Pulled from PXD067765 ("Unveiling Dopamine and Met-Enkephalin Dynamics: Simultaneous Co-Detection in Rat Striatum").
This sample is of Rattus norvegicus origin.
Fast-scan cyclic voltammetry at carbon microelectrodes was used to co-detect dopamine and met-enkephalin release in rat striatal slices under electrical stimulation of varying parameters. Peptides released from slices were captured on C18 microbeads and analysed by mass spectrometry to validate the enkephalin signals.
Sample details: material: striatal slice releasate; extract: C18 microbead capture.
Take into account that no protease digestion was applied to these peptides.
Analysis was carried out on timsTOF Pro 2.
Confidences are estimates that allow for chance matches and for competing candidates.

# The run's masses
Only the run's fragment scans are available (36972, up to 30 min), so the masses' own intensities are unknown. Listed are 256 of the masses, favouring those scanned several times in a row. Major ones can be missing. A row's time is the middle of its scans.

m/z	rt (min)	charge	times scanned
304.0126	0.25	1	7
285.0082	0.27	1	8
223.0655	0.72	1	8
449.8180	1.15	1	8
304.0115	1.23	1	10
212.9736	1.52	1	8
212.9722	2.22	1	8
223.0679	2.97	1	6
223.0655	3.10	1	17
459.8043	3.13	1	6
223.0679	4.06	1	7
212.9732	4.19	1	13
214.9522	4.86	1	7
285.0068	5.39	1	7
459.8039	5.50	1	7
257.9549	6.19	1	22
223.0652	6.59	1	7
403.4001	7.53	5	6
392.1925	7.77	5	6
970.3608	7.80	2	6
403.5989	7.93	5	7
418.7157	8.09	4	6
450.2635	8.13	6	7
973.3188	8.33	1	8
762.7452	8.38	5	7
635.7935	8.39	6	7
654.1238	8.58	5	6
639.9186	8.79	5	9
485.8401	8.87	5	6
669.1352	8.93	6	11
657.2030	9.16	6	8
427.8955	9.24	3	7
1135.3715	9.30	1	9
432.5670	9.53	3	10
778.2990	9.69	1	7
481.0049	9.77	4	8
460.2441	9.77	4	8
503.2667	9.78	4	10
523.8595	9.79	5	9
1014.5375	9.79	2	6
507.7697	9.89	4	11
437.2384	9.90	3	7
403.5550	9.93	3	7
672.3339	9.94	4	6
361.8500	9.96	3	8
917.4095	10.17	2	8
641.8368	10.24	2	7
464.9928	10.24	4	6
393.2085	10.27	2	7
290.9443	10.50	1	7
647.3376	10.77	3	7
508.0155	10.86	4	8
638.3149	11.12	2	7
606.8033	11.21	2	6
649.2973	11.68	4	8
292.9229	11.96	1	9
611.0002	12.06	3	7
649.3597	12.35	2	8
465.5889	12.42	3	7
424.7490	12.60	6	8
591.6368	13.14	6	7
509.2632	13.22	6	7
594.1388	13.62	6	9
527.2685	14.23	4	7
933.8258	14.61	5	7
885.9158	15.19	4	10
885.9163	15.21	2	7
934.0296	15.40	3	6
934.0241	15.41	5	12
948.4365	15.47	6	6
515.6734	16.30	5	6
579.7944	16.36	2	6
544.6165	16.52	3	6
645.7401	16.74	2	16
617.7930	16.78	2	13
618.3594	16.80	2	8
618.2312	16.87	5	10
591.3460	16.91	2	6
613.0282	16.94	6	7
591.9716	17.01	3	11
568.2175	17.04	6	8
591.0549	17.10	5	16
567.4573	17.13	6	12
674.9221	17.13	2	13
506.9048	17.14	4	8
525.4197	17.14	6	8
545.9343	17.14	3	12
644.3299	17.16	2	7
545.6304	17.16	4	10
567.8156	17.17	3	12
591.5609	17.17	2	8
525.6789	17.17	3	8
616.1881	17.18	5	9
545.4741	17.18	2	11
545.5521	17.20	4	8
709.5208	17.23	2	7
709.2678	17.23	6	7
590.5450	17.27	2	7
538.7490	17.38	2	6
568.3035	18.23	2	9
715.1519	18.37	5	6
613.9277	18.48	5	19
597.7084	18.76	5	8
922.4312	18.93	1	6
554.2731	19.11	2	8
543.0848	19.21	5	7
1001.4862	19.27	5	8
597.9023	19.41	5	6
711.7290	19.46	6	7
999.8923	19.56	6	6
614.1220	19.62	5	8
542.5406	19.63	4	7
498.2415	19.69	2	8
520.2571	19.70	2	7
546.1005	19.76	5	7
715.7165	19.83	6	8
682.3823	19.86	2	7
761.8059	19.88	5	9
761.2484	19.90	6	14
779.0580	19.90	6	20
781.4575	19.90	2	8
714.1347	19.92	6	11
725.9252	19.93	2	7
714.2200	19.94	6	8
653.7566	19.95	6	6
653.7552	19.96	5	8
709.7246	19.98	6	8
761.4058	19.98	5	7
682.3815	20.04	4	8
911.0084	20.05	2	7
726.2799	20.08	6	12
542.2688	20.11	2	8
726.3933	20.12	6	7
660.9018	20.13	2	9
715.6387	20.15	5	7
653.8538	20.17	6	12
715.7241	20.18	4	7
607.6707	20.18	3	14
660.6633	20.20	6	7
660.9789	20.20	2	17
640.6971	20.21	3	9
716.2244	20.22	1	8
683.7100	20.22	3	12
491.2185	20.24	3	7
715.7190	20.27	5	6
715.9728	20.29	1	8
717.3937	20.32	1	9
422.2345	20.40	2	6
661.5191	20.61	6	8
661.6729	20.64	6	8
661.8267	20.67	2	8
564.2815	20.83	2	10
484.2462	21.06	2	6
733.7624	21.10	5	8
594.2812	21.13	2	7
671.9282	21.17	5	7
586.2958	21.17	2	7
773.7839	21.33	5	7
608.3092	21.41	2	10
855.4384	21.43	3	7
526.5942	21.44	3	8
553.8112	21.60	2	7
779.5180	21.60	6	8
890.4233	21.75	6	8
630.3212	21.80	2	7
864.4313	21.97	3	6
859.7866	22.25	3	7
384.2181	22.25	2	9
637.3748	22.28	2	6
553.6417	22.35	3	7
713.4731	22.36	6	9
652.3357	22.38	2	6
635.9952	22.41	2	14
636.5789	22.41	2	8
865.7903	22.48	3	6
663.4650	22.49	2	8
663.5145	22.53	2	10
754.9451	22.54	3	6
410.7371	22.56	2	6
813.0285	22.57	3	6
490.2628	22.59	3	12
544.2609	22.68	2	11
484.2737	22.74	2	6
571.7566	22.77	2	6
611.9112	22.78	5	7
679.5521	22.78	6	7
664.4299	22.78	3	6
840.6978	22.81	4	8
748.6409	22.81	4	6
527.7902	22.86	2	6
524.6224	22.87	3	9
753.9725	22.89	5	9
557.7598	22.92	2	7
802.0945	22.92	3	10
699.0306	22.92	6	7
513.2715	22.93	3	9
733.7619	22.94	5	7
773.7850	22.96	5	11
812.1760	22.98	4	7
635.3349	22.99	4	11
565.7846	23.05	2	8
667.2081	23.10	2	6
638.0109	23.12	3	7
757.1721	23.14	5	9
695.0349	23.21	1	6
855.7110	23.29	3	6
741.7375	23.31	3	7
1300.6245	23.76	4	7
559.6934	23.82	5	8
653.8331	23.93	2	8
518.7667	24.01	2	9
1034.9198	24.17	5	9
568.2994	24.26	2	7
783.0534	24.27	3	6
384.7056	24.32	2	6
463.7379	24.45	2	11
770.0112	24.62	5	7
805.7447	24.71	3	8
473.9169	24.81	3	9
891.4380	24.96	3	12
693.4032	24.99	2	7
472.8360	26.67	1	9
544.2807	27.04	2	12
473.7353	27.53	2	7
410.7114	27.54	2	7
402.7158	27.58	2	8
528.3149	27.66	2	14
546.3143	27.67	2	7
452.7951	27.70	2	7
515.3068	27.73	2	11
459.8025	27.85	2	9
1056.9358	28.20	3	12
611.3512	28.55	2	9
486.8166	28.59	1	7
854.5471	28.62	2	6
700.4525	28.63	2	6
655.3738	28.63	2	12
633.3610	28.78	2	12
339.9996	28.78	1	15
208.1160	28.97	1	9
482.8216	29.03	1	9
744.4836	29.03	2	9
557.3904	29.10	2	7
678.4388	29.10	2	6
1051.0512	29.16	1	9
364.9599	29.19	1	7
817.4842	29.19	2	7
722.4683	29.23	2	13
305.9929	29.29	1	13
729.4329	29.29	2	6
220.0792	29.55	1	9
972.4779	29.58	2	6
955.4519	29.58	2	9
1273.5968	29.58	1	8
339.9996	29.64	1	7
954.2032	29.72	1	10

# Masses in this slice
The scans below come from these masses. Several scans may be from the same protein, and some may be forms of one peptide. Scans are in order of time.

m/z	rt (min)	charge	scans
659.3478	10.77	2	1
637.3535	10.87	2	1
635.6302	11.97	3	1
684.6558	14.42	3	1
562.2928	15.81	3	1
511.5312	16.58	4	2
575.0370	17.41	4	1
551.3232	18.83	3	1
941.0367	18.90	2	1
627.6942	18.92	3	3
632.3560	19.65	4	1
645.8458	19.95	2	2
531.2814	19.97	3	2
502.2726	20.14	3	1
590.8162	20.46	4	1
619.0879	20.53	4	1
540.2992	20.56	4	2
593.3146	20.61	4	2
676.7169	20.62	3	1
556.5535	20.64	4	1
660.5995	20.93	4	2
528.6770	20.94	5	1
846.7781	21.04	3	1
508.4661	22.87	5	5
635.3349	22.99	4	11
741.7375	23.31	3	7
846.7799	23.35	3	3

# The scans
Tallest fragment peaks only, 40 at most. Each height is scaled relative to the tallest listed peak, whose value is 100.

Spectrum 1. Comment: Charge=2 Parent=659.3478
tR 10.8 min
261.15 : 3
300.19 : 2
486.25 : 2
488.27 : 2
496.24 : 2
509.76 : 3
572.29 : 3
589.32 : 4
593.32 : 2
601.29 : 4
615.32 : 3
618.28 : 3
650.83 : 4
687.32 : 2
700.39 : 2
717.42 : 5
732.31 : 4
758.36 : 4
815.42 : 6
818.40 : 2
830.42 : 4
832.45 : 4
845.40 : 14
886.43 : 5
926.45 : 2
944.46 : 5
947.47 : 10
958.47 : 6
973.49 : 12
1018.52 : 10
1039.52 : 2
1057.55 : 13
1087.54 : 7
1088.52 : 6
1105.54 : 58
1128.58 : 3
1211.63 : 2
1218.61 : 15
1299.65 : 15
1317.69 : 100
Match: VLSADDKTNIKN (99%)
Protein: Hemoglobin subunit alpha-1/2 (Hba1, P01946) (or a close relative)
Peak labels: 261.15 -> y2, 300.19 -> b3, 486.25 -> b5, 488.27 -> y4, 509.76 -> y9^2, 572.29 -> y5-17, 589.32 -> y5, 593.32 -> b11^2, 601.29 -> b6, 650.83 -> prec-17^2, 700.39 -> y6-17, 717.42 -> y6, 815.42 -> y7-17, 830.42 -> b8, 832.45 -> y7, 926.45 -> b9-18, 944.46 -> b9, 947.47 -> y8, 1018.52 -> y9, 1039.52 -> b10-18, 1057.55 -> b10, 1087.54 -> y10-18, 1088.52 -> y10-17, 1105.54 -> y10, 1218.61 -> y11, 1317.69 -> prec

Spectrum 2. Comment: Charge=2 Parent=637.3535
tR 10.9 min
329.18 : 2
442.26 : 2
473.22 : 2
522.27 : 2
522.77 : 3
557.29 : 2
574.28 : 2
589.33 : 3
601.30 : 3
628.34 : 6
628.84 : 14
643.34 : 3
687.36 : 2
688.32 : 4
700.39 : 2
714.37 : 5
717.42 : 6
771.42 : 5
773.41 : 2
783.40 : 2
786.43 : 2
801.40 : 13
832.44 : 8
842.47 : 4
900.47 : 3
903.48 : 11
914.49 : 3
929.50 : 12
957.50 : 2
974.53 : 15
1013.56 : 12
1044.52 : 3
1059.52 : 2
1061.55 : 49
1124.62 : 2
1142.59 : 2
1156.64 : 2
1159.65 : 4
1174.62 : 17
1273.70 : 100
Match: VLSAADKTNIKN (99%)
Protein: a variant or close relative of Hemoglobin subunit alpha-1/2 (Hba1, P01946)
Peak labels: 329.18 -> TNI internal, 442.26 -> b5, 522.27 -> y10-18^2, 522.77 -> y10-17^2, 557.29 -> b6, 589.33 -> y5, 628.34 -> prec-18^2, 628.84 -> prec-17^2, 700.39 -> y6-17, 717.42 -> y6, 786.43 -> b8, 832.44 -> y7, 900.47 -> b9, 903.48 -> y8, 957.50 -> y9-17, 974.53 -> y9, 1013.56 -> b10, 1044.52 -> y10-17, 1061.55 -> y10, 1124.62 -> b11-17, 1174.62 -> y11, 1273.70 -> prec

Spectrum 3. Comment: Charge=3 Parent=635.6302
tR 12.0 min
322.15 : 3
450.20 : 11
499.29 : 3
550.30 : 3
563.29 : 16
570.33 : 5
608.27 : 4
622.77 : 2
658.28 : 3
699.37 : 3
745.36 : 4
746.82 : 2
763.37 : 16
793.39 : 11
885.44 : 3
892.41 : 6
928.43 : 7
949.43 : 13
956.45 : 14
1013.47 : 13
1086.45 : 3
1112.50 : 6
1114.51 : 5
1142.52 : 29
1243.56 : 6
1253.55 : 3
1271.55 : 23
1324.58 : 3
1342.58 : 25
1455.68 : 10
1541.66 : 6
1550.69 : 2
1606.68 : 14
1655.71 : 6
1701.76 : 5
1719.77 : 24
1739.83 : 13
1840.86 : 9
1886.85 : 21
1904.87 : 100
Match: GKIGGHGGEYGEEALQRM[Oxidation] (99%)
Protein: Hemoglobin subunit alpha-1/2 (Hba1, P01946) (or a close relative)
Peak labels: 322.15 -> y2, 450.20 -> y3, 499.29 -> y4-64, 550.30 -> b6, 563.29 -> y4, 570.33 -> y5-64, 699.37 -> y6-64, 745.36 -> y6-18, 746.82 -> y13^2, 763.37 -> y6, 793.39 -> b9, 885.44 -> y8-64, 892.41 -> y7, 949.43 -> y8, 956.45 -> b10, 1013.47 -> b11, 1112.50 -> y9, 1114.51 -> a12, 1142.52 -> b12, 1243.56 -> a13, 1253.55 -> b13-18, 1271.55 -> b13, 1324.58 -> b14-18, 1342.58 -> b14, 1455.68 -> b15, 1606.68 -> y15, 1701.76 -> y16-18, 1719.77 -> y16, 1739.83 -> b17, 1904.87 -> prec

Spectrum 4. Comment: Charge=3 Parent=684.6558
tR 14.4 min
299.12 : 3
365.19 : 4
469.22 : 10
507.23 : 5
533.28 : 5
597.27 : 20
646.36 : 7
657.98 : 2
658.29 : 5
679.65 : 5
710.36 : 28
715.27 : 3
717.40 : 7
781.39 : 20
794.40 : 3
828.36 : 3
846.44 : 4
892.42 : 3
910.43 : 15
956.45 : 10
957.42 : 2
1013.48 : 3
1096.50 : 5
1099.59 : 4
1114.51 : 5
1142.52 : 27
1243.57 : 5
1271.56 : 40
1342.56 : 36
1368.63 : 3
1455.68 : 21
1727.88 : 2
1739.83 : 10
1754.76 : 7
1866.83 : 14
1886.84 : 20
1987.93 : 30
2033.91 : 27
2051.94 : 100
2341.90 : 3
Against scan 3, this peptide measures about 147.08 Da heavier. The peaks in common include that scan's b10, b11, b12, b13, b15 and b17. Moved by the same mass: scan 3's y2 to 469.22 (y3 here), y3 to 597.27 (y4 here), y4 to 710.36 (y5 here), y6 to 910.43 (y7 here), y8 to 1096.50 (y9 here).
Match: GKIGGHGGEYGEEALQRM[Oxidation]F (99%)
Protein: Hemoglobin subunit alpha-1/2 (Hba1, P01946) (or a close relative)
Peak labels: 365.19 -> IGGH internal, 469.22 -> y3, 507.23 -> b11^2, 533.28 -> b6-17, 597.27 -> y4, 646.36 -> y5-64, 710.36 -> y5, 717.40 -> y6-64, 781.39 -> y6, 846.44 -> y7-64, 892.42 -> y7-18, 910.43 -> y7, 956.45 -> b10, 1013.48 -> b11, 1096.50 -> y9, 1114.51 -> a12, 1142.52 -> b12, 1243.57 -> a13, 1271.56 -> b13, 1455.68 -> b15, 1739.83 -> b17, 1866.83 -> y17, 1886.84 -> b18, 2051.94 -> prec

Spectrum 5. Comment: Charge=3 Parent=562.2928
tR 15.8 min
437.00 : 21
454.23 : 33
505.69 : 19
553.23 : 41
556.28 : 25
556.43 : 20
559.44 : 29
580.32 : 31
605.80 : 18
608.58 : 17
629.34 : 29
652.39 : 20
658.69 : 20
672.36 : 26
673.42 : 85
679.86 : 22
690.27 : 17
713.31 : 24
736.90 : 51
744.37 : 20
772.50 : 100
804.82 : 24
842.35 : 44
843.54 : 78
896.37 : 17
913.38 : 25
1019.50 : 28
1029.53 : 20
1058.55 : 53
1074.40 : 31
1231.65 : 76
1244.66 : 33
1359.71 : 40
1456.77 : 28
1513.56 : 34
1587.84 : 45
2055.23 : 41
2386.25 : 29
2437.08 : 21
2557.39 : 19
Match: PDIQGDSEAVSVRKLA (99%)
Protein: cAMP-dependent protein kinase inhibitor gamma (Pkig, F7F4X2)
Peak labels: 454.23 -> b4, 556.28 -> prec-18^3, 673.42 -> y6, 713.31 -> b7, 736.90 -> y14^2, 772.50 -> y7, 842.35 -> b8, 843.54 -> y8, 896.37 -> b9-17, 913.38 -> b9, 1231.65 -> y12, 1359.71 -> y13, 1587.84 -> y15

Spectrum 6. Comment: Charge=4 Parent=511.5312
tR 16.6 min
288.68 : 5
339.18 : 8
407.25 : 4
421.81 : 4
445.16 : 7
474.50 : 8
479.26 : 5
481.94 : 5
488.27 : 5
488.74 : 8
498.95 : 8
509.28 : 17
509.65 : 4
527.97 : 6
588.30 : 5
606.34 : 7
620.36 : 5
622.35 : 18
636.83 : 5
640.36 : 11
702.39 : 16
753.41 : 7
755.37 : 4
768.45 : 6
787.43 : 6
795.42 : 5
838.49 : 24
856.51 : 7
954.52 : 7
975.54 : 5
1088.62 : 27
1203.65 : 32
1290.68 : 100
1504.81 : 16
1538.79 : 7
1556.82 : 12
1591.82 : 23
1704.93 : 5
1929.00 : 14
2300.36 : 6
Match: LPGALSTLSDLHAHKLRVD (99%)
Protein: Hemoglobin subunit alpha-1/2 (Hba1, P01946) (or a close relative)
Peak labels: 488.27 -> y8^2, 622.35 -> b7-18, 636.83 -> y11-18^2, 640.36 -> b7, 702.39 -> y12^2, 787.43 -> y14-18^2, 838.49 -> y7, 975.54 -> y8, 1088.62 -> y9, 1203.65 -> y10, 1290.68 -> y11, 1504.81 -> y13, 1591.82 -> y14, 1704.93 -> y15

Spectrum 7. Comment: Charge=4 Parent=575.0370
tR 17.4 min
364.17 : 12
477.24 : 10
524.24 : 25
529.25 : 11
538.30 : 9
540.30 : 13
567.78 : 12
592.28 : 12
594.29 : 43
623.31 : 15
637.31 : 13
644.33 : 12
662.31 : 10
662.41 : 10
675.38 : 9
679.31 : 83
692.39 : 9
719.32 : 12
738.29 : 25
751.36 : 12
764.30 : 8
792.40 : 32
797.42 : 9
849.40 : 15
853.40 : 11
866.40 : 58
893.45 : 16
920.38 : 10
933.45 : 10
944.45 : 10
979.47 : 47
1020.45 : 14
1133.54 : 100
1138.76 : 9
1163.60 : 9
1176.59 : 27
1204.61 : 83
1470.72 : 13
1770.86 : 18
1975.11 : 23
Match: KAADHVEDLPGALSTLSDLHAH (99%)
Protein: Hemoglobin subunit alpha-1/2 (Hba1, P01946) (or a close relative)
Peak labels: 364.17 -> y3, 477.24 -> y4, 538.30 -> y10-18^2, 540.30 -> b16^3, 592.28 -> y5, 594.29 -> b12-17^2, 679.31 -> y6, 751.36 -> b7, 792.40 -> y7, 849.40 -> b8-17, 866.40 -> b8, 893.45 -> y8, 979.47 -> b9, 1133.54 -> b11, 1176.59 -> a12, 1204.61 -> b12

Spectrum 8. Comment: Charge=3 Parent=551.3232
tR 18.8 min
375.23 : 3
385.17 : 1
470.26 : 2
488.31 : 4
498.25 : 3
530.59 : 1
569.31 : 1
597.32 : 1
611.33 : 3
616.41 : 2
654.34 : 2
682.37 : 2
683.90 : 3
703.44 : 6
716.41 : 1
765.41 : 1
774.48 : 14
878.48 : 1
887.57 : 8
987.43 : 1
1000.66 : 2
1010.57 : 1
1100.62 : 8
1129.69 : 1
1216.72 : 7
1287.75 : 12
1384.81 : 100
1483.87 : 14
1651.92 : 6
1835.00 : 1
Match: APVPASELLASKILSR (99%)
Protein: Plectin (Plec, P30427)
Peak labels: 375.23 -> y3, 385.17 -> PASE internal, 488.31 -> y4, 498.25 -> PASEL internal, 611.33 -> PASELL internal, 616.41 -> y5, 683.90 -> y13-18^2, 703.44 -> y6, 765.41 -> b8, 774.48 -> y7, 878.48 -> b9, 887.57 -> y8, 1000.66 -> y9, 1129.69 -> y10, 1216.72 -> y11, 1287.75 -> y12, 1384.81 -> y13, 1483.87 -> y14

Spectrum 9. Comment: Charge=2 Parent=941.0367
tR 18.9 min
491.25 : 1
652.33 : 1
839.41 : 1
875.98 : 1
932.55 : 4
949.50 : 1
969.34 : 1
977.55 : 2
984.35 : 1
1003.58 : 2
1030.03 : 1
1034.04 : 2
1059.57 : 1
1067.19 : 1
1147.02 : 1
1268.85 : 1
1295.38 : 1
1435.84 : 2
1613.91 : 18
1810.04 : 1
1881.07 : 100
Relative to scan 8, this peptide measures about 229.11 Da heavier. Shifted by that mass: scan 8's y6 to 932.55 (y8 here), y7 to 1003.58 (y9 here), y13 to 1613.91 (y15 here).
Match: APVPASELLASKILSRTQ (90%)
Protein: Plectin (Plec, P30427)
Peak labels: 491.25 -> y4, 652.33 -> b7, 932.55 -> y8, 1003.58 -> y9, 1613.91 -> y15, 1810.04 -> y17, 1881.07 -> prec

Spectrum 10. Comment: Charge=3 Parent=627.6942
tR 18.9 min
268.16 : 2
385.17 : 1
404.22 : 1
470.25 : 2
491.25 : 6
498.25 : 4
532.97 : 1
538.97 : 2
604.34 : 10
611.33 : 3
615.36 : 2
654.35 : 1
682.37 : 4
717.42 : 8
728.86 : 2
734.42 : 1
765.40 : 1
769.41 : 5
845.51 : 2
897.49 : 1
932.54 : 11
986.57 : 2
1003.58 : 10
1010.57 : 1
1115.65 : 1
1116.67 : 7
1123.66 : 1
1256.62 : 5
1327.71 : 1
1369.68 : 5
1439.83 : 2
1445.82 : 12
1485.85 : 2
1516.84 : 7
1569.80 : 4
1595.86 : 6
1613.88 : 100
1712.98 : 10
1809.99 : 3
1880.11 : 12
Same neutral mass as scan 9, in a different charge state and at about the same time. Recurring here: that scan's y4, y8 and y9.
Match: APVPASELLASKILSRTQ (99%)
Protein: Plectin (Plec, P30427)
Peak labels: 268.16 -> b3, 385.17 -> PASE internal, 404.22 -> y3, 491.25 -> y4, 498.25 -> PASEL internal, 604.34 -> y5, 611.33 -> PASELL internal, 615.36 -> y11^2, 717.42 -> y6, 765.40 -> b8, 845.51 -> y7, 932.54 -> y8, 986.57 -> y9-17, 1003.58 -> y9, 1116.67 -> y10, 1445.82 -> y13, 1516.84 -> y14, 1595.86 -> y15-18, 1613.88 -> y15, 1712.98 -> y16, 1809.99 -> y17

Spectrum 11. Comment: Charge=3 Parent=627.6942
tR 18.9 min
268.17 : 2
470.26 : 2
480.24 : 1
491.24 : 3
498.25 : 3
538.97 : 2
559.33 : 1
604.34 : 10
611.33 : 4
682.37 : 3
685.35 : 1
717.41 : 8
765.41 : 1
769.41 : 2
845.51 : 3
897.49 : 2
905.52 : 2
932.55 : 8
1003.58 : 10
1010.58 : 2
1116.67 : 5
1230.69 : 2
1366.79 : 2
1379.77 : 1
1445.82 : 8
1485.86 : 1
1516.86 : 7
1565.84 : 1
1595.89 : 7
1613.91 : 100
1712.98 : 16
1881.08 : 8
Same precursor as scan 10 and at about the same time. Shared peaks include that scan's y6, y7, y8, y9, y10, y13, y14 and y16.
Match: APVPASELLASKILSRTQ (99%)
Protein: Plectin (Plec, P30427)
Peak labels: 268.17 -> b3, 498.25 -> PASEL internal, 604.34 -> y5, 611.33 -> PASELL internal, 717.41 -> y6, 765.41 -> b8, 845.51 -> y7, 905.52 -> y17^2, 932.55 -> y8, 1003.58 -> y9, 1116.67 -> y10, 1445.82 -> y13, 1516.86 -> y14, 1595.89 -> y15-18, 1613.91 -> y15, 1712.98 -> y16, 1881.08 -> prec

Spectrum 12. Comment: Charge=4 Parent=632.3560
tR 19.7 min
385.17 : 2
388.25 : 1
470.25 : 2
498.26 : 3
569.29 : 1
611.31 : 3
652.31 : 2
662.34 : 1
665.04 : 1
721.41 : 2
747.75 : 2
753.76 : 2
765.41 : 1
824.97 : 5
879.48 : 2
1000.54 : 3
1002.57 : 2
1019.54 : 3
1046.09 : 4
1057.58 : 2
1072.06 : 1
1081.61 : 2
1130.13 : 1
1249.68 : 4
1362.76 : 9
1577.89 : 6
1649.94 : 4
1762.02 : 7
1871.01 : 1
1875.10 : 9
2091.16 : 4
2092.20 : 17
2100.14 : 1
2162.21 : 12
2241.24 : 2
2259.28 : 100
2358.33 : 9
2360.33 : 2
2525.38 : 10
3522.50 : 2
Relative to scan 10, the neutral mass is about 645.33 Da heavier. Shared peaks include scan 10's b8. Shifted by that mass: scan 10's y5 to 1249.68 (y10 here), y6 to 1362.76 (y11 here), y8 to 1577.89 (y13 here), y10 to 1762.02 (y15 here), y13 to 2091.16 (y18 here).
Match: APVPASELLASKILSRTQFEQLK (99%)
Protein: Plectin (Plec, P30427)
Peak labels: 385.17 -> PASE internal, 388.25 -> y3, 498.26 -> PASEL internal, 721.41 -> y19^3, 753.76 -> y20^3, 765.41 -> b8, 824.97 -> y14^2, 1002.57 -> y17^2, 1046.09 -> y18^2, 1081.61 -> y19^2, 1130.13 -> y20^2, 1249.68 -> y10, 1362.76 -> y11, 1577.89 -> y13, 1762.02 -> y15, 1875.10 -> y16, 2091.16 -> y18, 2162.21 -> y19, 2241.24 -> y20-18, 2259.28 -> y20, 2358.33 -> y21

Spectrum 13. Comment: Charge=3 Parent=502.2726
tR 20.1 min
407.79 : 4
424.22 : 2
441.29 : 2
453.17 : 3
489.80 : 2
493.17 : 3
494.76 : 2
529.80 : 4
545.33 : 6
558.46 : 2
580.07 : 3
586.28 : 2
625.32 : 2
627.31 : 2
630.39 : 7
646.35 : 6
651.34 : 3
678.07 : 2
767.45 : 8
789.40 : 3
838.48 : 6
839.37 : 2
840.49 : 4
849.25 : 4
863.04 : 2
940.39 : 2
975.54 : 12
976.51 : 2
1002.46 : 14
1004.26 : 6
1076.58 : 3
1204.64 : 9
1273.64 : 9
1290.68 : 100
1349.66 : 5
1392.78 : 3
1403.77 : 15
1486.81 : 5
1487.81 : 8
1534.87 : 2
Relative to scan 6, the neutral mass is about 538.30 Da lighter. Shared peaks include scan 6's y7, y8 and y11.
Match: TLSDLHAHKLRVD (99%)
Protein: Hemoglobin subunit alpha-1/2 (Hba1, P01946) (or a close relative)
Peak labels: 630.39 -> y5, 767.45 -> y6, 838.48 -> y7, 975.54 -> y8, 1290.68 -> y11, 1403.77 -> y12

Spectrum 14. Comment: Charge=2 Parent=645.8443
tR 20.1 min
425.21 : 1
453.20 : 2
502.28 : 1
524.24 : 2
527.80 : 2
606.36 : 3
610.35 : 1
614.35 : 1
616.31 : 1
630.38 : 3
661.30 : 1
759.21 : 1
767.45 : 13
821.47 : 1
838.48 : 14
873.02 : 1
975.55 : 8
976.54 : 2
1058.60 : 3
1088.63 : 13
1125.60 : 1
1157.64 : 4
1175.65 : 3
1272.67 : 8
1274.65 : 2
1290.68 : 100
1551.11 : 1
Compared with scan 13, the neutral mass is about 214.12 Da lighter. The peaks in common include scan 13's y5, y6, y7 and y8.
Match: SDLHAHKLRVD (99%)
Protein: Hemoglobin subunit alpha-1/2 (Hba1, P01946) (or a close relative)
Peak labels: 425.21 -> a4, 453.20 -> b4, 502.28 -> y4, 524.24 -> b5, 630.38 -> y5, 661.30 -> b6, 767.45 -> y6, 821.47 -> y7-17, 838.48 -> y7, 975.55 -> y8, 976.54 -> y8 13C, 1058.60 -> b9, 1088.63 -> y9, 1157.64 -> b10, 1290.68 -> prec

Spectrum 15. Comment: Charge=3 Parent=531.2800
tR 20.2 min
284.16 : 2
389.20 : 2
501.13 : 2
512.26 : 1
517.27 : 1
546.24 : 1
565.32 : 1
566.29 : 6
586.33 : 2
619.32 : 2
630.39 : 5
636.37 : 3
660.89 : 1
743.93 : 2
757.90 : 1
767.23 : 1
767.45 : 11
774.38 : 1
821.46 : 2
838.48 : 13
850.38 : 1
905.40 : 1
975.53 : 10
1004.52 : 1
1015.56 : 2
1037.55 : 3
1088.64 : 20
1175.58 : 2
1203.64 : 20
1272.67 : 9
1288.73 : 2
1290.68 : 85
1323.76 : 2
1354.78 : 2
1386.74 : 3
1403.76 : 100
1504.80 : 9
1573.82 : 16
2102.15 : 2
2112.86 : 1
Against scan 13, this peptide measures about 87.02 Da heavier. Recurring here: scan 13's y5, y6, y7, y8, y11 and y12.
Match: STLSDLHAHKLRVD (99%)
Protein: Hemoglobin subunit alpha-1/2 (Hba1, P01946) (or a close relative)
Peak labels: 284.16 -> b3-18, 389.20 -> b4, 630.39 -> y5, 767.45 -> y6, 821.46 -> y7-17, 838.48 -> y7, 975.53 -> y8, 1088.64 -> y9, 1203.64 -> b11, 1272.67 -> y11-18, 1290.68 -> y11, 1386.74 -> y12-17, 1403.76 -> y12, 1504.80 -> y13

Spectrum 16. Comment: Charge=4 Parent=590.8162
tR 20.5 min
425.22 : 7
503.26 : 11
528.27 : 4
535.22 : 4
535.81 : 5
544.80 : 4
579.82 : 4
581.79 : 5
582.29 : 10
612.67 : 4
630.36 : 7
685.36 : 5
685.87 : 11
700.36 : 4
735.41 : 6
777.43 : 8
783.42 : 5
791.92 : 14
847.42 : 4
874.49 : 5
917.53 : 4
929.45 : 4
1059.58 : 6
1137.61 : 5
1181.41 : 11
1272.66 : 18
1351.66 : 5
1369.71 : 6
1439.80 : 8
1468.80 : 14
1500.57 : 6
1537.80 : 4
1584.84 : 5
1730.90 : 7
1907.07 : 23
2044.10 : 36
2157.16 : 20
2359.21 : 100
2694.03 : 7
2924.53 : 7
Match: SDLHAHKLRVDPVNFKFLSH (90%)
Protein: Hemoglobin subunit alpha-1/2 (Hba1, P01946) (or a close relative)
Peak labels: 503.26 -> y4, 528.27 -> b14^3, 544.80 -> y9^2, 685.36 -> b12^2, 777.43 -> y13-18^2, 783.42 -> b14-17^2, 791.92 -> b14^2, 1059.58 -> b18^2, 1272.66 -> b11, 1369.71 -> b12, 1468.80 -> b13

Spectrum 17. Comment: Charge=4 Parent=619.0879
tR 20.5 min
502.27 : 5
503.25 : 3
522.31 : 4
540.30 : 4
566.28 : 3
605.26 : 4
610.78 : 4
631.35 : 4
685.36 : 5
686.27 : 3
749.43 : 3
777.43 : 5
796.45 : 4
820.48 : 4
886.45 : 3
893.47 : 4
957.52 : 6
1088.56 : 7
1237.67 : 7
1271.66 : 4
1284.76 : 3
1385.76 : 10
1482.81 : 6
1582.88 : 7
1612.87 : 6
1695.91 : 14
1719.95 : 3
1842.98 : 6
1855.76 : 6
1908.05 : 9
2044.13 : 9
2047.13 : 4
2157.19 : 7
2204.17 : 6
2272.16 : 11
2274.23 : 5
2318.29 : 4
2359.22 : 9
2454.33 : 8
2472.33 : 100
Against scan 16, this peptide measures about 113.09 Da heavier. Recurring here: scan 16's y4. Shifted by that mass: that scan's b11 to 1385.76 (b12 here), b12 to 1482.81 (b13 here).
Match: LSDLHAHKLRVDPVNFKFLSH (90%)
Protein: Hemoglobin subunit alpha-1/2 (Hba1, P01946) (or a close relative)
Peak labels: 503.25 -> y4, 540.30 -> y18^4, 566.28 -> b5, 631.35 -> y5, 777.43 -> y13-18^2, 1088.56 -> y9, 1385.76 -> b12, 1482.81 -> b13, 1695.91 -> b15, 1842.98 -> b16, 1908.05 -> y16, 2318.29 -> b20

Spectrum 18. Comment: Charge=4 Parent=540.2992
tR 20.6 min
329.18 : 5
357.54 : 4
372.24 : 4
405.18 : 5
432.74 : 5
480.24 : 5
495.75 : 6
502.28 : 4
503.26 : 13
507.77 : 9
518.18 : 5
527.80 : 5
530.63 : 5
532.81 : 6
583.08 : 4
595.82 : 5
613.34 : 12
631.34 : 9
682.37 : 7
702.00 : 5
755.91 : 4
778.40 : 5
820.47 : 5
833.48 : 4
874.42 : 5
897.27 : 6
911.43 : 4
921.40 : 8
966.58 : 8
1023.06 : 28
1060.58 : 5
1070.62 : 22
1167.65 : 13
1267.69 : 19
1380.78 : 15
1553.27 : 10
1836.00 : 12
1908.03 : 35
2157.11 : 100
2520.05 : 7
Relative to scan 17, the neutral mass is about 315.15 Da lighter. Recurring here: that scan's y4, y5 and y16. Moved by the same mass: scan 17's b12 to 1070.62 (b9 here), b13 to 1167.65 (b10 here), b15 to 1380.78 (b12 here).
Match: LHAHKLRVDPVNFKFLSH (90%)
Protein: Hemoglobin subunit alpha-1/2 (Hba1, P01946) (or a close relative)
Peak labels: 357.54 -> b9^3, 503.26 -> y4, 613.34 -> y5-18, 631.34 -> y5, 682.37 -> y17^3, 755.91 -> b13-17^2, 778.40 -> y6, 874.42 -> y7-18, 1023.06 -> y17^2, 1070.62 -> b9, 1167.65 -> b10, 1380.78 -> b12, 1908.03 -> y16

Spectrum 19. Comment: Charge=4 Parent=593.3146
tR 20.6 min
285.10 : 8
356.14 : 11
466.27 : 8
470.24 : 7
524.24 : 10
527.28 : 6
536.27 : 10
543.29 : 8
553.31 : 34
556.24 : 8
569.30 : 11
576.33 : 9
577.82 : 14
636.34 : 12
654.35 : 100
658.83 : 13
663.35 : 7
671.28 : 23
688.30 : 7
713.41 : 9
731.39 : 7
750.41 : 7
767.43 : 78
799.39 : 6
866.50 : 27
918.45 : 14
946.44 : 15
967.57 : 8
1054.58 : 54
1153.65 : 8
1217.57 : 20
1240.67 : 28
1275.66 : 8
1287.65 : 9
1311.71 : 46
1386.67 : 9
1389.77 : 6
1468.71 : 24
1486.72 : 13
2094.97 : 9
Match: M[Oxidation]HASLDKFLASVSTVLTSKYR (99%)
Protein: Hemoglobin subunit alpha-1/2 (Hba1, P01946) (or a close relative)
Peak labels: 285.10 -> b2, 356.14 -> b3, 466.27 -> y3, 536.27 -> y4-17, 553.31 -> y4, 556.24 -> b5, 636.34 -> y5-18, 654.35 -> y5, 658.83 -> b12^2, 671.28 -> b6, 750.41 -> y6-17, 767.43 -> y6, 799.39 -> b7, 866.50 -> y7, 918.45 -> a8, 946.44 -> b8, 967.57 -> y8, 1054.58 -> y9, 1153.65 -> y10, 1217.57 -> b11, 1240.67 -> y11, 1311.71 -> y12, 1386.67 -> b13-17, 1486.72 -> b14-18

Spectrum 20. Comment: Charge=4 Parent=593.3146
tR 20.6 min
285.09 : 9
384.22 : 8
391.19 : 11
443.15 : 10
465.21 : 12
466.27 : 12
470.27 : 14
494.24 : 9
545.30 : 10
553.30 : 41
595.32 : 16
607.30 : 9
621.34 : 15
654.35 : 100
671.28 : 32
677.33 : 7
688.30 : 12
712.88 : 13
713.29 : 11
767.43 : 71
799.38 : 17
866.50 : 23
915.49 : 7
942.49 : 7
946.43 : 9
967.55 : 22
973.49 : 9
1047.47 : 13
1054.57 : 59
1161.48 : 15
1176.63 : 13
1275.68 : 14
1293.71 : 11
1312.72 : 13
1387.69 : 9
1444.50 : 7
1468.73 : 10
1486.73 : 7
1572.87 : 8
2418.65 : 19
The same precursor as scan 19 and at about the same time. Shared peaks include that scan's b8, y3, y4, y5, y6, y7, y8 and y9.
Match: M[Oxidation]HASLDKFLASVSTVLTSKYR (99%)
Protein: Hemoglobin subunit alpha-1/2 (Hba1, P01946) (or a close relative)
Peak labels: 285.09 -> b2, 384.22 -> y6^2, 391.19 -> b7-18^2, 443.15 -> b4, 465.21 -> b8-17^2, 466.27 -> y3, 553.30 -> y4, 654.35 -> y5, 671.28 -> b6, 767.43 -> y6, 799.38 -> b7, 866.50 -> y7, 946.43 -> b8, 967.55 -> y8, 1054.57 -> y9, 1293.71 -> y12-18, 1486.73 -> b14-18

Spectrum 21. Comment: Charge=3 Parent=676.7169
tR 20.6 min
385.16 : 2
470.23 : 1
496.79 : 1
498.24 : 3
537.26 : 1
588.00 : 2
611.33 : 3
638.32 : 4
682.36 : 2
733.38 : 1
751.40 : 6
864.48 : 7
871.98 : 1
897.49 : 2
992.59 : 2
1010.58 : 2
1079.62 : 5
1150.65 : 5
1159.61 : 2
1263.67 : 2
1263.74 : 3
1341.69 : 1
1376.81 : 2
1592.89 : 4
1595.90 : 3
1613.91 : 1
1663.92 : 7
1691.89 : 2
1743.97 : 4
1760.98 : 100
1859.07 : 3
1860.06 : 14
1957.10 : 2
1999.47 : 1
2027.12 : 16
Against scan 10, this peptide measures about 147.07 Da heavier. Shifted by that mass: that scan's y4 to 638.32 (y5 here), y5 to 751.40 (y6 here), y6 to 864.48 (y7 here), y7 to 992.59 (y8 here), y8 to 1079.62 (y9 here).
Match: APVPASELLASKILSRTQF (99%)
Protein: Plectin (Plec, P30427)
Peak labels: 496.79 -> y8^2, 498.24 -> PASEL internal, 611.33 -> PASELL internal, 638.32 -> y5, 733.38 -> y6-18, 751.40 -> y6, 864.48 -> y7, 871.98 -> y16-18^2, 992.59 -> y8, 1079.62 -> y9, 1150.65 -> y10, 1263.74 -> y11, 1376.81 -> y12, 1592.89 -> y14, 1663.92 -> y15, 1743.97 -> y16-17, 1760.98 -> y16, 1860.06 -> y17, 1957.10 -> y18

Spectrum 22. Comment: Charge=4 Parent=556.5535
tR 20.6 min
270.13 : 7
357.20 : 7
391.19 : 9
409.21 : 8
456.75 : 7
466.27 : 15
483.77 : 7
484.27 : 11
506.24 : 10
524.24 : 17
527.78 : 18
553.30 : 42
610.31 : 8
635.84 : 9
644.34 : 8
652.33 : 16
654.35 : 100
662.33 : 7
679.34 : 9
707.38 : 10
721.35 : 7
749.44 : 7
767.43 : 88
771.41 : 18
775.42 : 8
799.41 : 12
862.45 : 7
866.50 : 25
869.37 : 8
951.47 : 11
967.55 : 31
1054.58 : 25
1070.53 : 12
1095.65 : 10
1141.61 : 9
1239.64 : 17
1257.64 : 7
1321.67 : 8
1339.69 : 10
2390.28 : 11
Against scan 19, this peptide measures about 147.04 Da lighter. Shared peaks include scan 19's y3, y4, y5, y6, y7 and y9. Moved by the same mass: that scan's b5 to 409.21 (b4 here), b6 to 524.24 (b5 here), b7 to 652.33 (b6 here), b8 to 799.41 (b7 here), b11 to 1070.53 (b10 here).
Match: HASLDKFLASVSTVLTSKYR (99%)
Protein: Hemoglobin subunit alpha-1/2 (Hba1, P01946) (or a close relative)
Peak labels: 391.19 -> b7-18^2, 409.21 -> b4, 456.75 -> b8^2, 466.27 -> y3, 483.77 -> b9-17^2, 484.27 -> y8^2, 506.24 -> b5-18, 524.24 -> b5, 527.78 -> y9^2, 553.30 -> y4, 652.33 -> b6, 654.35 -> y5, 679.34 -> b13^2, 749.44 -> y6-18, 767.43 -> y6, 771.41 -> a7, 799.41 -> b7, 866.50 -> y7, 967.55 -> y8, 1054.58 -> y9, 1070.53 -> b10, 1239.64 -> b12-17, 1339.69 -> b13-18

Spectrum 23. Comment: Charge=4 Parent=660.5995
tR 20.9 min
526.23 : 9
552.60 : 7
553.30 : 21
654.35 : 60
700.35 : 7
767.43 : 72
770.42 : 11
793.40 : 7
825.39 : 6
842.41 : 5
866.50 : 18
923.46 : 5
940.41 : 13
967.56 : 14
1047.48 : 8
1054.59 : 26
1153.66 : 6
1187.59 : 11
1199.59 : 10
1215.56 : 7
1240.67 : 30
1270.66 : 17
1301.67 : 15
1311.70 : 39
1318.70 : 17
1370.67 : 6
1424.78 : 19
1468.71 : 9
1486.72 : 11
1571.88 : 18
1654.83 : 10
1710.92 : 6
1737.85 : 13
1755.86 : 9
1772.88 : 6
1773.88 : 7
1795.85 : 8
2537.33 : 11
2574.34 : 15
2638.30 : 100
Relative to scan 19, the neutral mass is about 269.14 Da heavier. Shared peaks include that scan's y5, y6, y7, y8, y9, y10, y11 and y12. Shifted by that mass, divided by the ion's charge: that scan's b5 to 825.39 (b8 here), b6 to 940.41 (b9 here), b8 to 1215.56 (b11 here), b11 to 1486.72 (b14 here), b12^2 to 793.40 (b15^2 here).
Match: TPAM[Oxidation]HASLDKFLASVSTVLTSKYR (99%)
Protein: Hemoglobin subunit alpha-1/2 (Hba1, P01946) (or a close relative)
Peak labels: 526.23 -> b10-17^2, 553.30 -> y4, 654.35 -> y5, 700.35 -> b13^2, 767.43 -> y6, 793.40 -> b15^2, 825.39 -> b8, 866.50 -> y7, 940.41 -> b9, 967.56 -> y8, 1054.59 -> y9, 1153.66 -> y10, 1187.59 -> a11, 1215.56 -> b11, 1240.67 -> y11, 1311.70 -> y12, 1424.78 -> y13, 1468.71 -> b14-18, 1486.72 -> b14, 1571.88 -> y14, 1654.83 -> b16-18, 1755.86 -> b17-18, 1773.88 -> b17

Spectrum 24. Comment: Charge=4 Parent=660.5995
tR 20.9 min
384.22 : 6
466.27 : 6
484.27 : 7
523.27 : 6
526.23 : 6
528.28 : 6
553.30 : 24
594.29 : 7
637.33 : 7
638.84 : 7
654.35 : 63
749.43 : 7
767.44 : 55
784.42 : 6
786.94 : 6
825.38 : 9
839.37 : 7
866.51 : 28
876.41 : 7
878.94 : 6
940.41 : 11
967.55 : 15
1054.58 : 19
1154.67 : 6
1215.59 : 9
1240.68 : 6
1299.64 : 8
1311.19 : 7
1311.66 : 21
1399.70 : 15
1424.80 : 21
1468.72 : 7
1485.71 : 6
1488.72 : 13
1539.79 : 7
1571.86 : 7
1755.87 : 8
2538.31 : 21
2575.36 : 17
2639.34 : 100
Same precursor as scan 23 and at about the same time. Recurring here: that scan's y5, y6, y7, y8, y9, y11, y13 and y14.
Match: TPAM[Oxidation]HASLDKFLASVSTVLTSKYR (99%)
Protein: Hemoglobin subunit alpha-1/2 (Hba1, P01946) (or a close relative)
Peak labels: 384.22 -> y6^2, 466.27 -> y3, 484.27 -> y8^2, 526.23 -> b10-17^2, 553.30 -> y4, 637.33 -> y5-17, 654.35 -> y5, 749.43 -> y6-18, 767.44 -> y6, 825.38 -> b8, 866.51 -> y7, 876.41 -> b9-64, 878.94 -> b17-17^2, 940.41 -> b9, 967.55 -> y8, 1054.58 -> y9, 1215.59 -> b11, 1240.68 -> y11, 1399.70 -> b13, 1424.80 -> y13, 1468.72 -> b14-18, 1571.86 -> y14, 1755.87 -> b17-18, 2538.31 -> y23, 2639.34 -> prec

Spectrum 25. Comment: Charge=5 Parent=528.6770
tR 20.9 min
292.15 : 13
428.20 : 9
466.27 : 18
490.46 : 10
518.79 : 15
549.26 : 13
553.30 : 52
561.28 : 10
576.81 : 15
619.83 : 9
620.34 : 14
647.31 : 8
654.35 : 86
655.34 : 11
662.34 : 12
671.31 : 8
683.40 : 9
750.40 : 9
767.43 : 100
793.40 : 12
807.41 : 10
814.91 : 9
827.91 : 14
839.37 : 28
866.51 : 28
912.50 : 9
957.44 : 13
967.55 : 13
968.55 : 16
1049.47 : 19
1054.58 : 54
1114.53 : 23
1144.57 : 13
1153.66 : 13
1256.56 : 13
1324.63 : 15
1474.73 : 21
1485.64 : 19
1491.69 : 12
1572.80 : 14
The same neutral mass as scan 23, in a different charge state and at about the same time. Recurring here: scan 23's b15^2, y4, y5, y6, y7, y8, y9 and y10.
Match: TPAM[Oxidation]HASLDKFLASVSTVLTSKYR (90%)
Protein: Hemoglobin subunit alpha-1/2 (Hba1, P01946) (or a close relative)
Peak labels: 466.27 -> y3, 518.79 -> y9-18^2, 553.30 -> y4, 561.28 -> b6-64, 654.35 -> y5, 655.34 -> y5 13C, 750.40 -> y6-17, 767.43 -> y6, 793.40 -> b15^2, 827.91 -> b16-18^2, 866.51 -> y7, 967.55 -> y8, 968.55 -> y8 13C, 1054.58 -> y9, 1153.66 -> y10

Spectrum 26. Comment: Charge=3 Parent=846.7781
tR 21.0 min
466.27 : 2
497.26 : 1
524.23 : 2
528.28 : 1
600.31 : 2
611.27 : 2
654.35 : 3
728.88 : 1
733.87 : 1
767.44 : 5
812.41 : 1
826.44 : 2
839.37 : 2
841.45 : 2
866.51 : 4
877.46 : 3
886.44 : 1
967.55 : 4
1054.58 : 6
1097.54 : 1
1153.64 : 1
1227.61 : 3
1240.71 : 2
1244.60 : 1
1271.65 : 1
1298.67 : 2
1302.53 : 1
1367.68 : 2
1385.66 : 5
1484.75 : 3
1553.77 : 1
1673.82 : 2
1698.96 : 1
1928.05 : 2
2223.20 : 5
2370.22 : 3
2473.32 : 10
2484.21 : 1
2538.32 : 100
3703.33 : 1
Against scan 25, this peptide measures about 101.04 Da lighter. The peaks in common include scan 25's y3, y5, y6, y7, y8, y9 and y10.
Match: PAM[Oxidation]HASLDKFLASVSTVLTSKYR (99%)
Protein: Hemoglobin subunit alpha-1/2 (Hba1, P01946) (or a close relative)
Peak labels: 466.27 -> y3, 524.23 -> b5, 611.27 -> b6, 654.35 -> y5, 733.87 -> b14-18^2, 767.44 -> y6, 839.37 -> b8, 841.45 -> y15-18^2, 866.51 -> y7, 877.46 -> b17-18^2, 886.44 -> b17^2, 967.55 -> y8, 1054.58 -> y9, 1097.54 -> b10-17, 1153.64 -> y10, 1227.61 -> b11, 1240.71 -> y11, 1298.67 -> b12, 1367.68 -> b13-18, 1385.66 -> b13, 1484.75 -> b14, 1553.77 -> b15-18, 1928.05 -> y17, 2223.20 -> y20, 2370.22 -> y21, 2538.32 -> prec

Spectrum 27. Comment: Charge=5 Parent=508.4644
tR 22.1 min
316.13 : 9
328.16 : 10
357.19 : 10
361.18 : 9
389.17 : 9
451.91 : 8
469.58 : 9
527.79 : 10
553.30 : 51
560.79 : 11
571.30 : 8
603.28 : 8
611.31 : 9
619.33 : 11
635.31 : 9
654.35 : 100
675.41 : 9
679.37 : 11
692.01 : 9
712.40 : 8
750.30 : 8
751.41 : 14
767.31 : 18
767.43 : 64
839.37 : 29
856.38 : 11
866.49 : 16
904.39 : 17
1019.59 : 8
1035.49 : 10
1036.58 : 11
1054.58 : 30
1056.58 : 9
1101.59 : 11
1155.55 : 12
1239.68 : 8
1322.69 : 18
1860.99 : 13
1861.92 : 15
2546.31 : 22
The same neutral mass as scan 26, at another charge. Shared peaks include that scan's b8, y5, y6, y7 and y9.
Match: PAM[Oxidation]HASLDKFLASVSTVLTSKYR (90%)
Protein: Hemoglobin subunit alpha-1/2 (Hba1, P01946) (or a close relative)
Peak labels: 316.13 -> b3, 527.79 -> y9^2, 553.30 -> y4, 654.35 -> y5, 767.43 -> y6, 839.37 -> b8, 866.49 -> y7, 1036.58 -> y9-18, 1054.58 -> y9

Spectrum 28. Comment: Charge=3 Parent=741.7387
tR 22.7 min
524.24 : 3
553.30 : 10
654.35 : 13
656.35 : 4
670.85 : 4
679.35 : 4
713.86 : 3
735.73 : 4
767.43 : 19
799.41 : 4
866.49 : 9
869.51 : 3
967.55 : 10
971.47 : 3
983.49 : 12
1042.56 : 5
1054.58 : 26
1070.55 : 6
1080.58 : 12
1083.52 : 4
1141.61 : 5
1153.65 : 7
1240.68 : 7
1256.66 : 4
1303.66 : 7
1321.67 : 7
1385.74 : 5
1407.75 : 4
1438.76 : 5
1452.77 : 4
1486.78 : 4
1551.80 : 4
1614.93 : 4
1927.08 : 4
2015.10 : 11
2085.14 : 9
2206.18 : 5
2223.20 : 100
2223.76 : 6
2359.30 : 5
The same neutral mass as scan 22, at another charge, but 2 min later. Recurring here: scan 22's b10, b13^2, y4, y5, y6, y7, y8 and y9.
Match: HASLDKFLASVSTVLTSKYR (99%)
Protein: Hemoglobin subunit alpha-1/2 (Hba1, P01946) (or a close relative)
Peak labels: 524.24 -> b5, 553.30 -> y4, 654.35 -> y5, 670.85 -> b13-17^2, 679.35 -> b13^2, 735.73 -> prec-18^3, 767.43 -> y6, 799.41 -> b7, 866.49 -> y7, 967.55 -> y8, 1042.56 -> a10, 1054.58 -> y9, 1070.55 -> b10, 1153.65 -> y10, 1240.68 -> y11, 1256.66 -> b12, 1407.75 -> y13-17, 1438.76 -> b14-18, 2015.10 -> y18, 2223.20 -> prec

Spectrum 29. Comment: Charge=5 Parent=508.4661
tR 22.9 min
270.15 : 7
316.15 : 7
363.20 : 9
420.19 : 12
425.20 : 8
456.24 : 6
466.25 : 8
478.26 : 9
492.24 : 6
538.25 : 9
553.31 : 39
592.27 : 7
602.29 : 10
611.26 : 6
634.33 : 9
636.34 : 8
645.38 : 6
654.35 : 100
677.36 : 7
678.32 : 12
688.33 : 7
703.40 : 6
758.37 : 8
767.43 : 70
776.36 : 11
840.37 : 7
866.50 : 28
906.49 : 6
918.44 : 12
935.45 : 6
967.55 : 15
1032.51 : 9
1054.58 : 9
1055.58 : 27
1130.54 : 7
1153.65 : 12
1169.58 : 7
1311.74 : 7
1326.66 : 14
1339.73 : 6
Same precursor as scan 27. Shared peaks include scan 27's y4, y5, y6, y7 and y9.
Match: PAM[Oxidation]HASLDKFLASVSTVLTSKYR (90%)
Protein: Hemoglobin subunit alpha-1/2 (Hba1, P01946) (or a close relative)
Peak labels: 316.15 -> SLD internal, 420.19 -> b8^2, 553.31 -> y4, 611.26 -> b6, 636.34 -> y5-18, 654.35 -> y5, 767.43 -> y6, 866.50 -> y7, 967.55 -> y8, 1054.58 -> y9, 1153.65 -> y10, 1311.74 -> y12

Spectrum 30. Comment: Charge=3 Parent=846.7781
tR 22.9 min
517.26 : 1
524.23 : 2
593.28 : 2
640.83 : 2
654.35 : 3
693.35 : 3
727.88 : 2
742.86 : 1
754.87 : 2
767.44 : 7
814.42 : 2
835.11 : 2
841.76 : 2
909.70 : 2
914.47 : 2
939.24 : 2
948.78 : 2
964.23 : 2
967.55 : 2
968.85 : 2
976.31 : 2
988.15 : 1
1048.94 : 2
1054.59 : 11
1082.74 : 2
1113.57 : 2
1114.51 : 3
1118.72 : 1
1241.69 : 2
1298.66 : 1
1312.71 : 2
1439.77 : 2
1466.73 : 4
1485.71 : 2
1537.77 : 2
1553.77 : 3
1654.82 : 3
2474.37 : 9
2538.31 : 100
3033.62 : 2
Same precursor as scan 26, but 2 min later. The peaks in common include that scan's b5, b12, y5, y6, y8 and y9.
Match: PAM[Oxidation]HASLDKFLASVSTVLTSKYR (90%)
Protein: Hemoglobin subunit alpha-1/2 (Hba1, P01946) (or a close relative)
Peak labels: 524.23 -> b5, 640.83 -> b12-18^2, 654.35 -> y5, 693.35 -> b13^2, 742.86 -> b14^2, 767.44 -> y6, 814.42 -> y22^3, 967.55 -> y8, 1054.59 -> y9, 1114.51 -> b10, 1298.66 -> b12, 1466.73 -> b14-18, 1553.77 -> b15-18, 1654.82 -> b16-18, 2538.31 -> prec

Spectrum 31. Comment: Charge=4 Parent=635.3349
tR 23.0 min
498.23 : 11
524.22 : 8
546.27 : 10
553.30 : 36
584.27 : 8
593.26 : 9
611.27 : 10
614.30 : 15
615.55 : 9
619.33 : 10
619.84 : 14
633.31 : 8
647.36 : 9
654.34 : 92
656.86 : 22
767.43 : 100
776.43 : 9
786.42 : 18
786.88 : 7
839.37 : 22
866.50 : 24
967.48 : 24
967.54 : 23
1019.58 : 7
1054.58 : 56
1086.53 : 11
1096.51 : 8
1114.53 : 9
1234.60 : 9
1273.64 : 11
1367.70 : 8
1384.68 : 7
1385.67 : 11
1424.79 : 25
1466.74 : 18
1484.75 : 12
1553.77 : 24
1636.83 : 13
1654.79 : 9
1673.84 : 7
Same neutral mass as scan 26, at another charge, but 2 min later. Recurring here: that scan's b8, b13, b14, y5, y6, y7, y8 and y9.
Match: PAM[Oxidation]HASLDKFLASVSTVLTSKYR (99%)
Protein: Hemoglobin subunit alpha-1/2 (Hba1, P01946) (or a close relative)
Peak labels: 524.22 -> b5, 553.30 -> y4, 593.26 -> b6-18, 611.27 -> b6, 614.30 -> b11^2, 619.33 -> prec-64^4, 647.36 -> y12-18^2, 654.34 -> y5, 767.43 -> y6, 839.37 -> b8, 866.50 -> y7, 967.48 -> b9, 967.54 -> y8, 1054.58 -> y9, 1086.53 -> a10, 1096.51 -> b10-18, 1114.53 -> b10, 1367.70 -> b13-18, 1385.67 -> b13, 1424.79 -> y13, 1466.74 -> b14-18, 1484.75 -> b14, 1553.77 -> b15-18, 1654.79 -> b16-18

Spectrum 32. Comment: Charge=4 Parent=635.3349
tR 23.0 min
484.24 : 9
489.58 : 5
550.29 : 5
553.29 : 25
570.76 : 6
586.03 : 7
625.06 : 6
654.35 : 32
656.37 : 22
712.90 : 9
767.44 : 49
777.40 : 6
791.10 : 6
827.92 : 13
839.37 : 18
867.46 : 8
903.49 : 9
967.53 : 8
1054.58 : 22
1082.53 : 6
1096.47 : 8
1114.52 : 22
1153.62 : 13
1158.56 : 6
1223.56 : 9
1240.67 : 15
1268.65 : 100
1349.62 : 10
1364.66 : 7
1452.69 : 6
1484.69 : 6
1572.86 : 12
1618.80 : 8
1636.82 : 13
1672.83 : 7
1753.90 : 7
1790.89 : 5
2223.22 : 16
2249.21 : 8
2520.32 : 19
The same precursor as scan 31 and at about the same time. Shared peaks include that scan's b8, b10, y4, y5, y6, y8 and y9.
Match: PAM[Oxidation]HASLDKFLASVSTVLTSKYR (99%)
Protein: Hemoglobin subunit alpha-1/2 (Hba1, P01946) (or a close relative)
Peak labels: 484.24 -> b9^2, 553.29 -> y4, 654.35 -> y5, 656.37 -> y12^2, 712.90 -> y13^2, 767.44 -> y6, 777.40 -> b15-18^2, 827.92 -> b16-18^2, 839.37 -> b8, 967.53 -> y8, 1054.58 -> y9, 1096.47 -> b10-18, 1114.52 -> b10, 1153.62 -> y10, 1240.67 -> y11, 1484.69 -> b14, 1672.83 -> b16, 1753.90 -> b17-18, 2223.22 -> y20

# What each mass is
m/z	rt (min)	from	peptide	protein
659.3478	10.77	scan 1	VLSADDKTNIKN	Hba1 (or a close relative)
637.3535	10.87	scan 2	VLSAADKTNIKN	a variant or close relative of Hba1
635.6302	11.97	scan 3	GKIGGHGGEYGEEALQRM[Oxidation]	Hba1 (or a close relative)
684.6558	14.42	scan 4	GKIGGHGGEYGEEALQRM[Oxidation]F	Hba1 (or a close relative)
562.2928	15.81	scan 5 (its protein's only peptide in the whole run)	PDIQGDSEAVSVRKLA	Pkig (rests on one peptide)
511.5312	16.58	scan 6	LPGALSTLSDLHAHKLRVD	Hba1 (or a close relative)
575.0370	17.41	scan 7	KAADHVEDLPGALSTLSDLHAH	Hba1 (or a close relative)
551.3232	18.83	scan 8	APVPASELLASKILSR	Plec
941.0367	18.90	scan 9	APVPASELLASKILSRTQ	Plec
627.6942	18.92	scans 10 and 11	APVPASELLASKILSRTQ	Plec
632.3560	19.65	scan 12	APVPASELLASKILSRTQFEQLK	Plec
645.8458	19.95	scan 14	SDLHAHKLRVD	Hba1 (or a close relative)
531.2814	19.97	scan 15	STLSDLHAHKLRVD	Hba1 (or a close relative)
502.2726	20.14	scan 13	TLSDLHAHKLRVD	Hba1 (or a close relative)
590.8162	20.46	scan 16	SDLHAHKLRVDPVNFKFLSH	Hba1 (or a close relative)
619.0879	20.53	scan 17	LSDLHAHKLRVDPVNFKFLSH	Hba1 (or a close relative)
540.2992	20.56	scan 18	LHAHKLRVDPVNFKFLSH	Hba1 (or a close relative)
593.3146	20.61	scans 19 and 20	M[Oxidation]HASLDKFLASVSTVLTSKYR	Hba1 (or a close relative)
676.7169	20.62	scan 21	APVPASELLASKILSRTQF	Plec
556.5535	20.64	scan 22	HASLDKFLASVSTVLTSKYR	Hba1 (or a close relative)
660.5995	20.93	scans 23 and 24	TPAM[Oxidation]HASLDKFLASVSTVLTSKYR	Hba1 (or a close relative)
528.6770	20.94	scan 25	TPAM[Oxidation]HASLDKFLASVSTVLTSKYR	Hba1 (or a close relative)
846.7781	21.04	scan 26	PAM[Oxidation]HASLDKFLASVSTVLTSKYR	Hba1 (or a close relative)
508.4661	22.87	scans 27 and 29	PAM[Oxidation]HASLDKFLASVSTVLTSKYR	Hba1 (or a close relative)
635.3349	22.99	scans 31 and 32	PAM[Oxidation]HASLDKFLASVSTVLTSKYR	Hba1 (or a close relative)
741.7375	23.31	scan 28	HASLDKFLASVSTVLTSKYR	Hba1 (or a close relative)
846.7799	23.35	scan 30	PAM[Oxidation]HASLDKFLASVSTVLTSKYR	Hba1 (or a close relative)

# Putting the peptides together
- Scans 1, 2, 3, 4, 6, 7, 13, 14, 15, 16, 17, 18, 19, 20, 22, 23, 24, 25, 26, 27, 28, 29, 30, 31 and 32: 16 peptides of Hemoglobin subunit alpha-1/2 (Hba1, P01946) or of its close relatives.
- Scans 8, 9, 10, 11, 12 and 21: 4 peptides of Plectin (Plec, P30427). These scans cover residues 3450-3472 of its 4687 residues.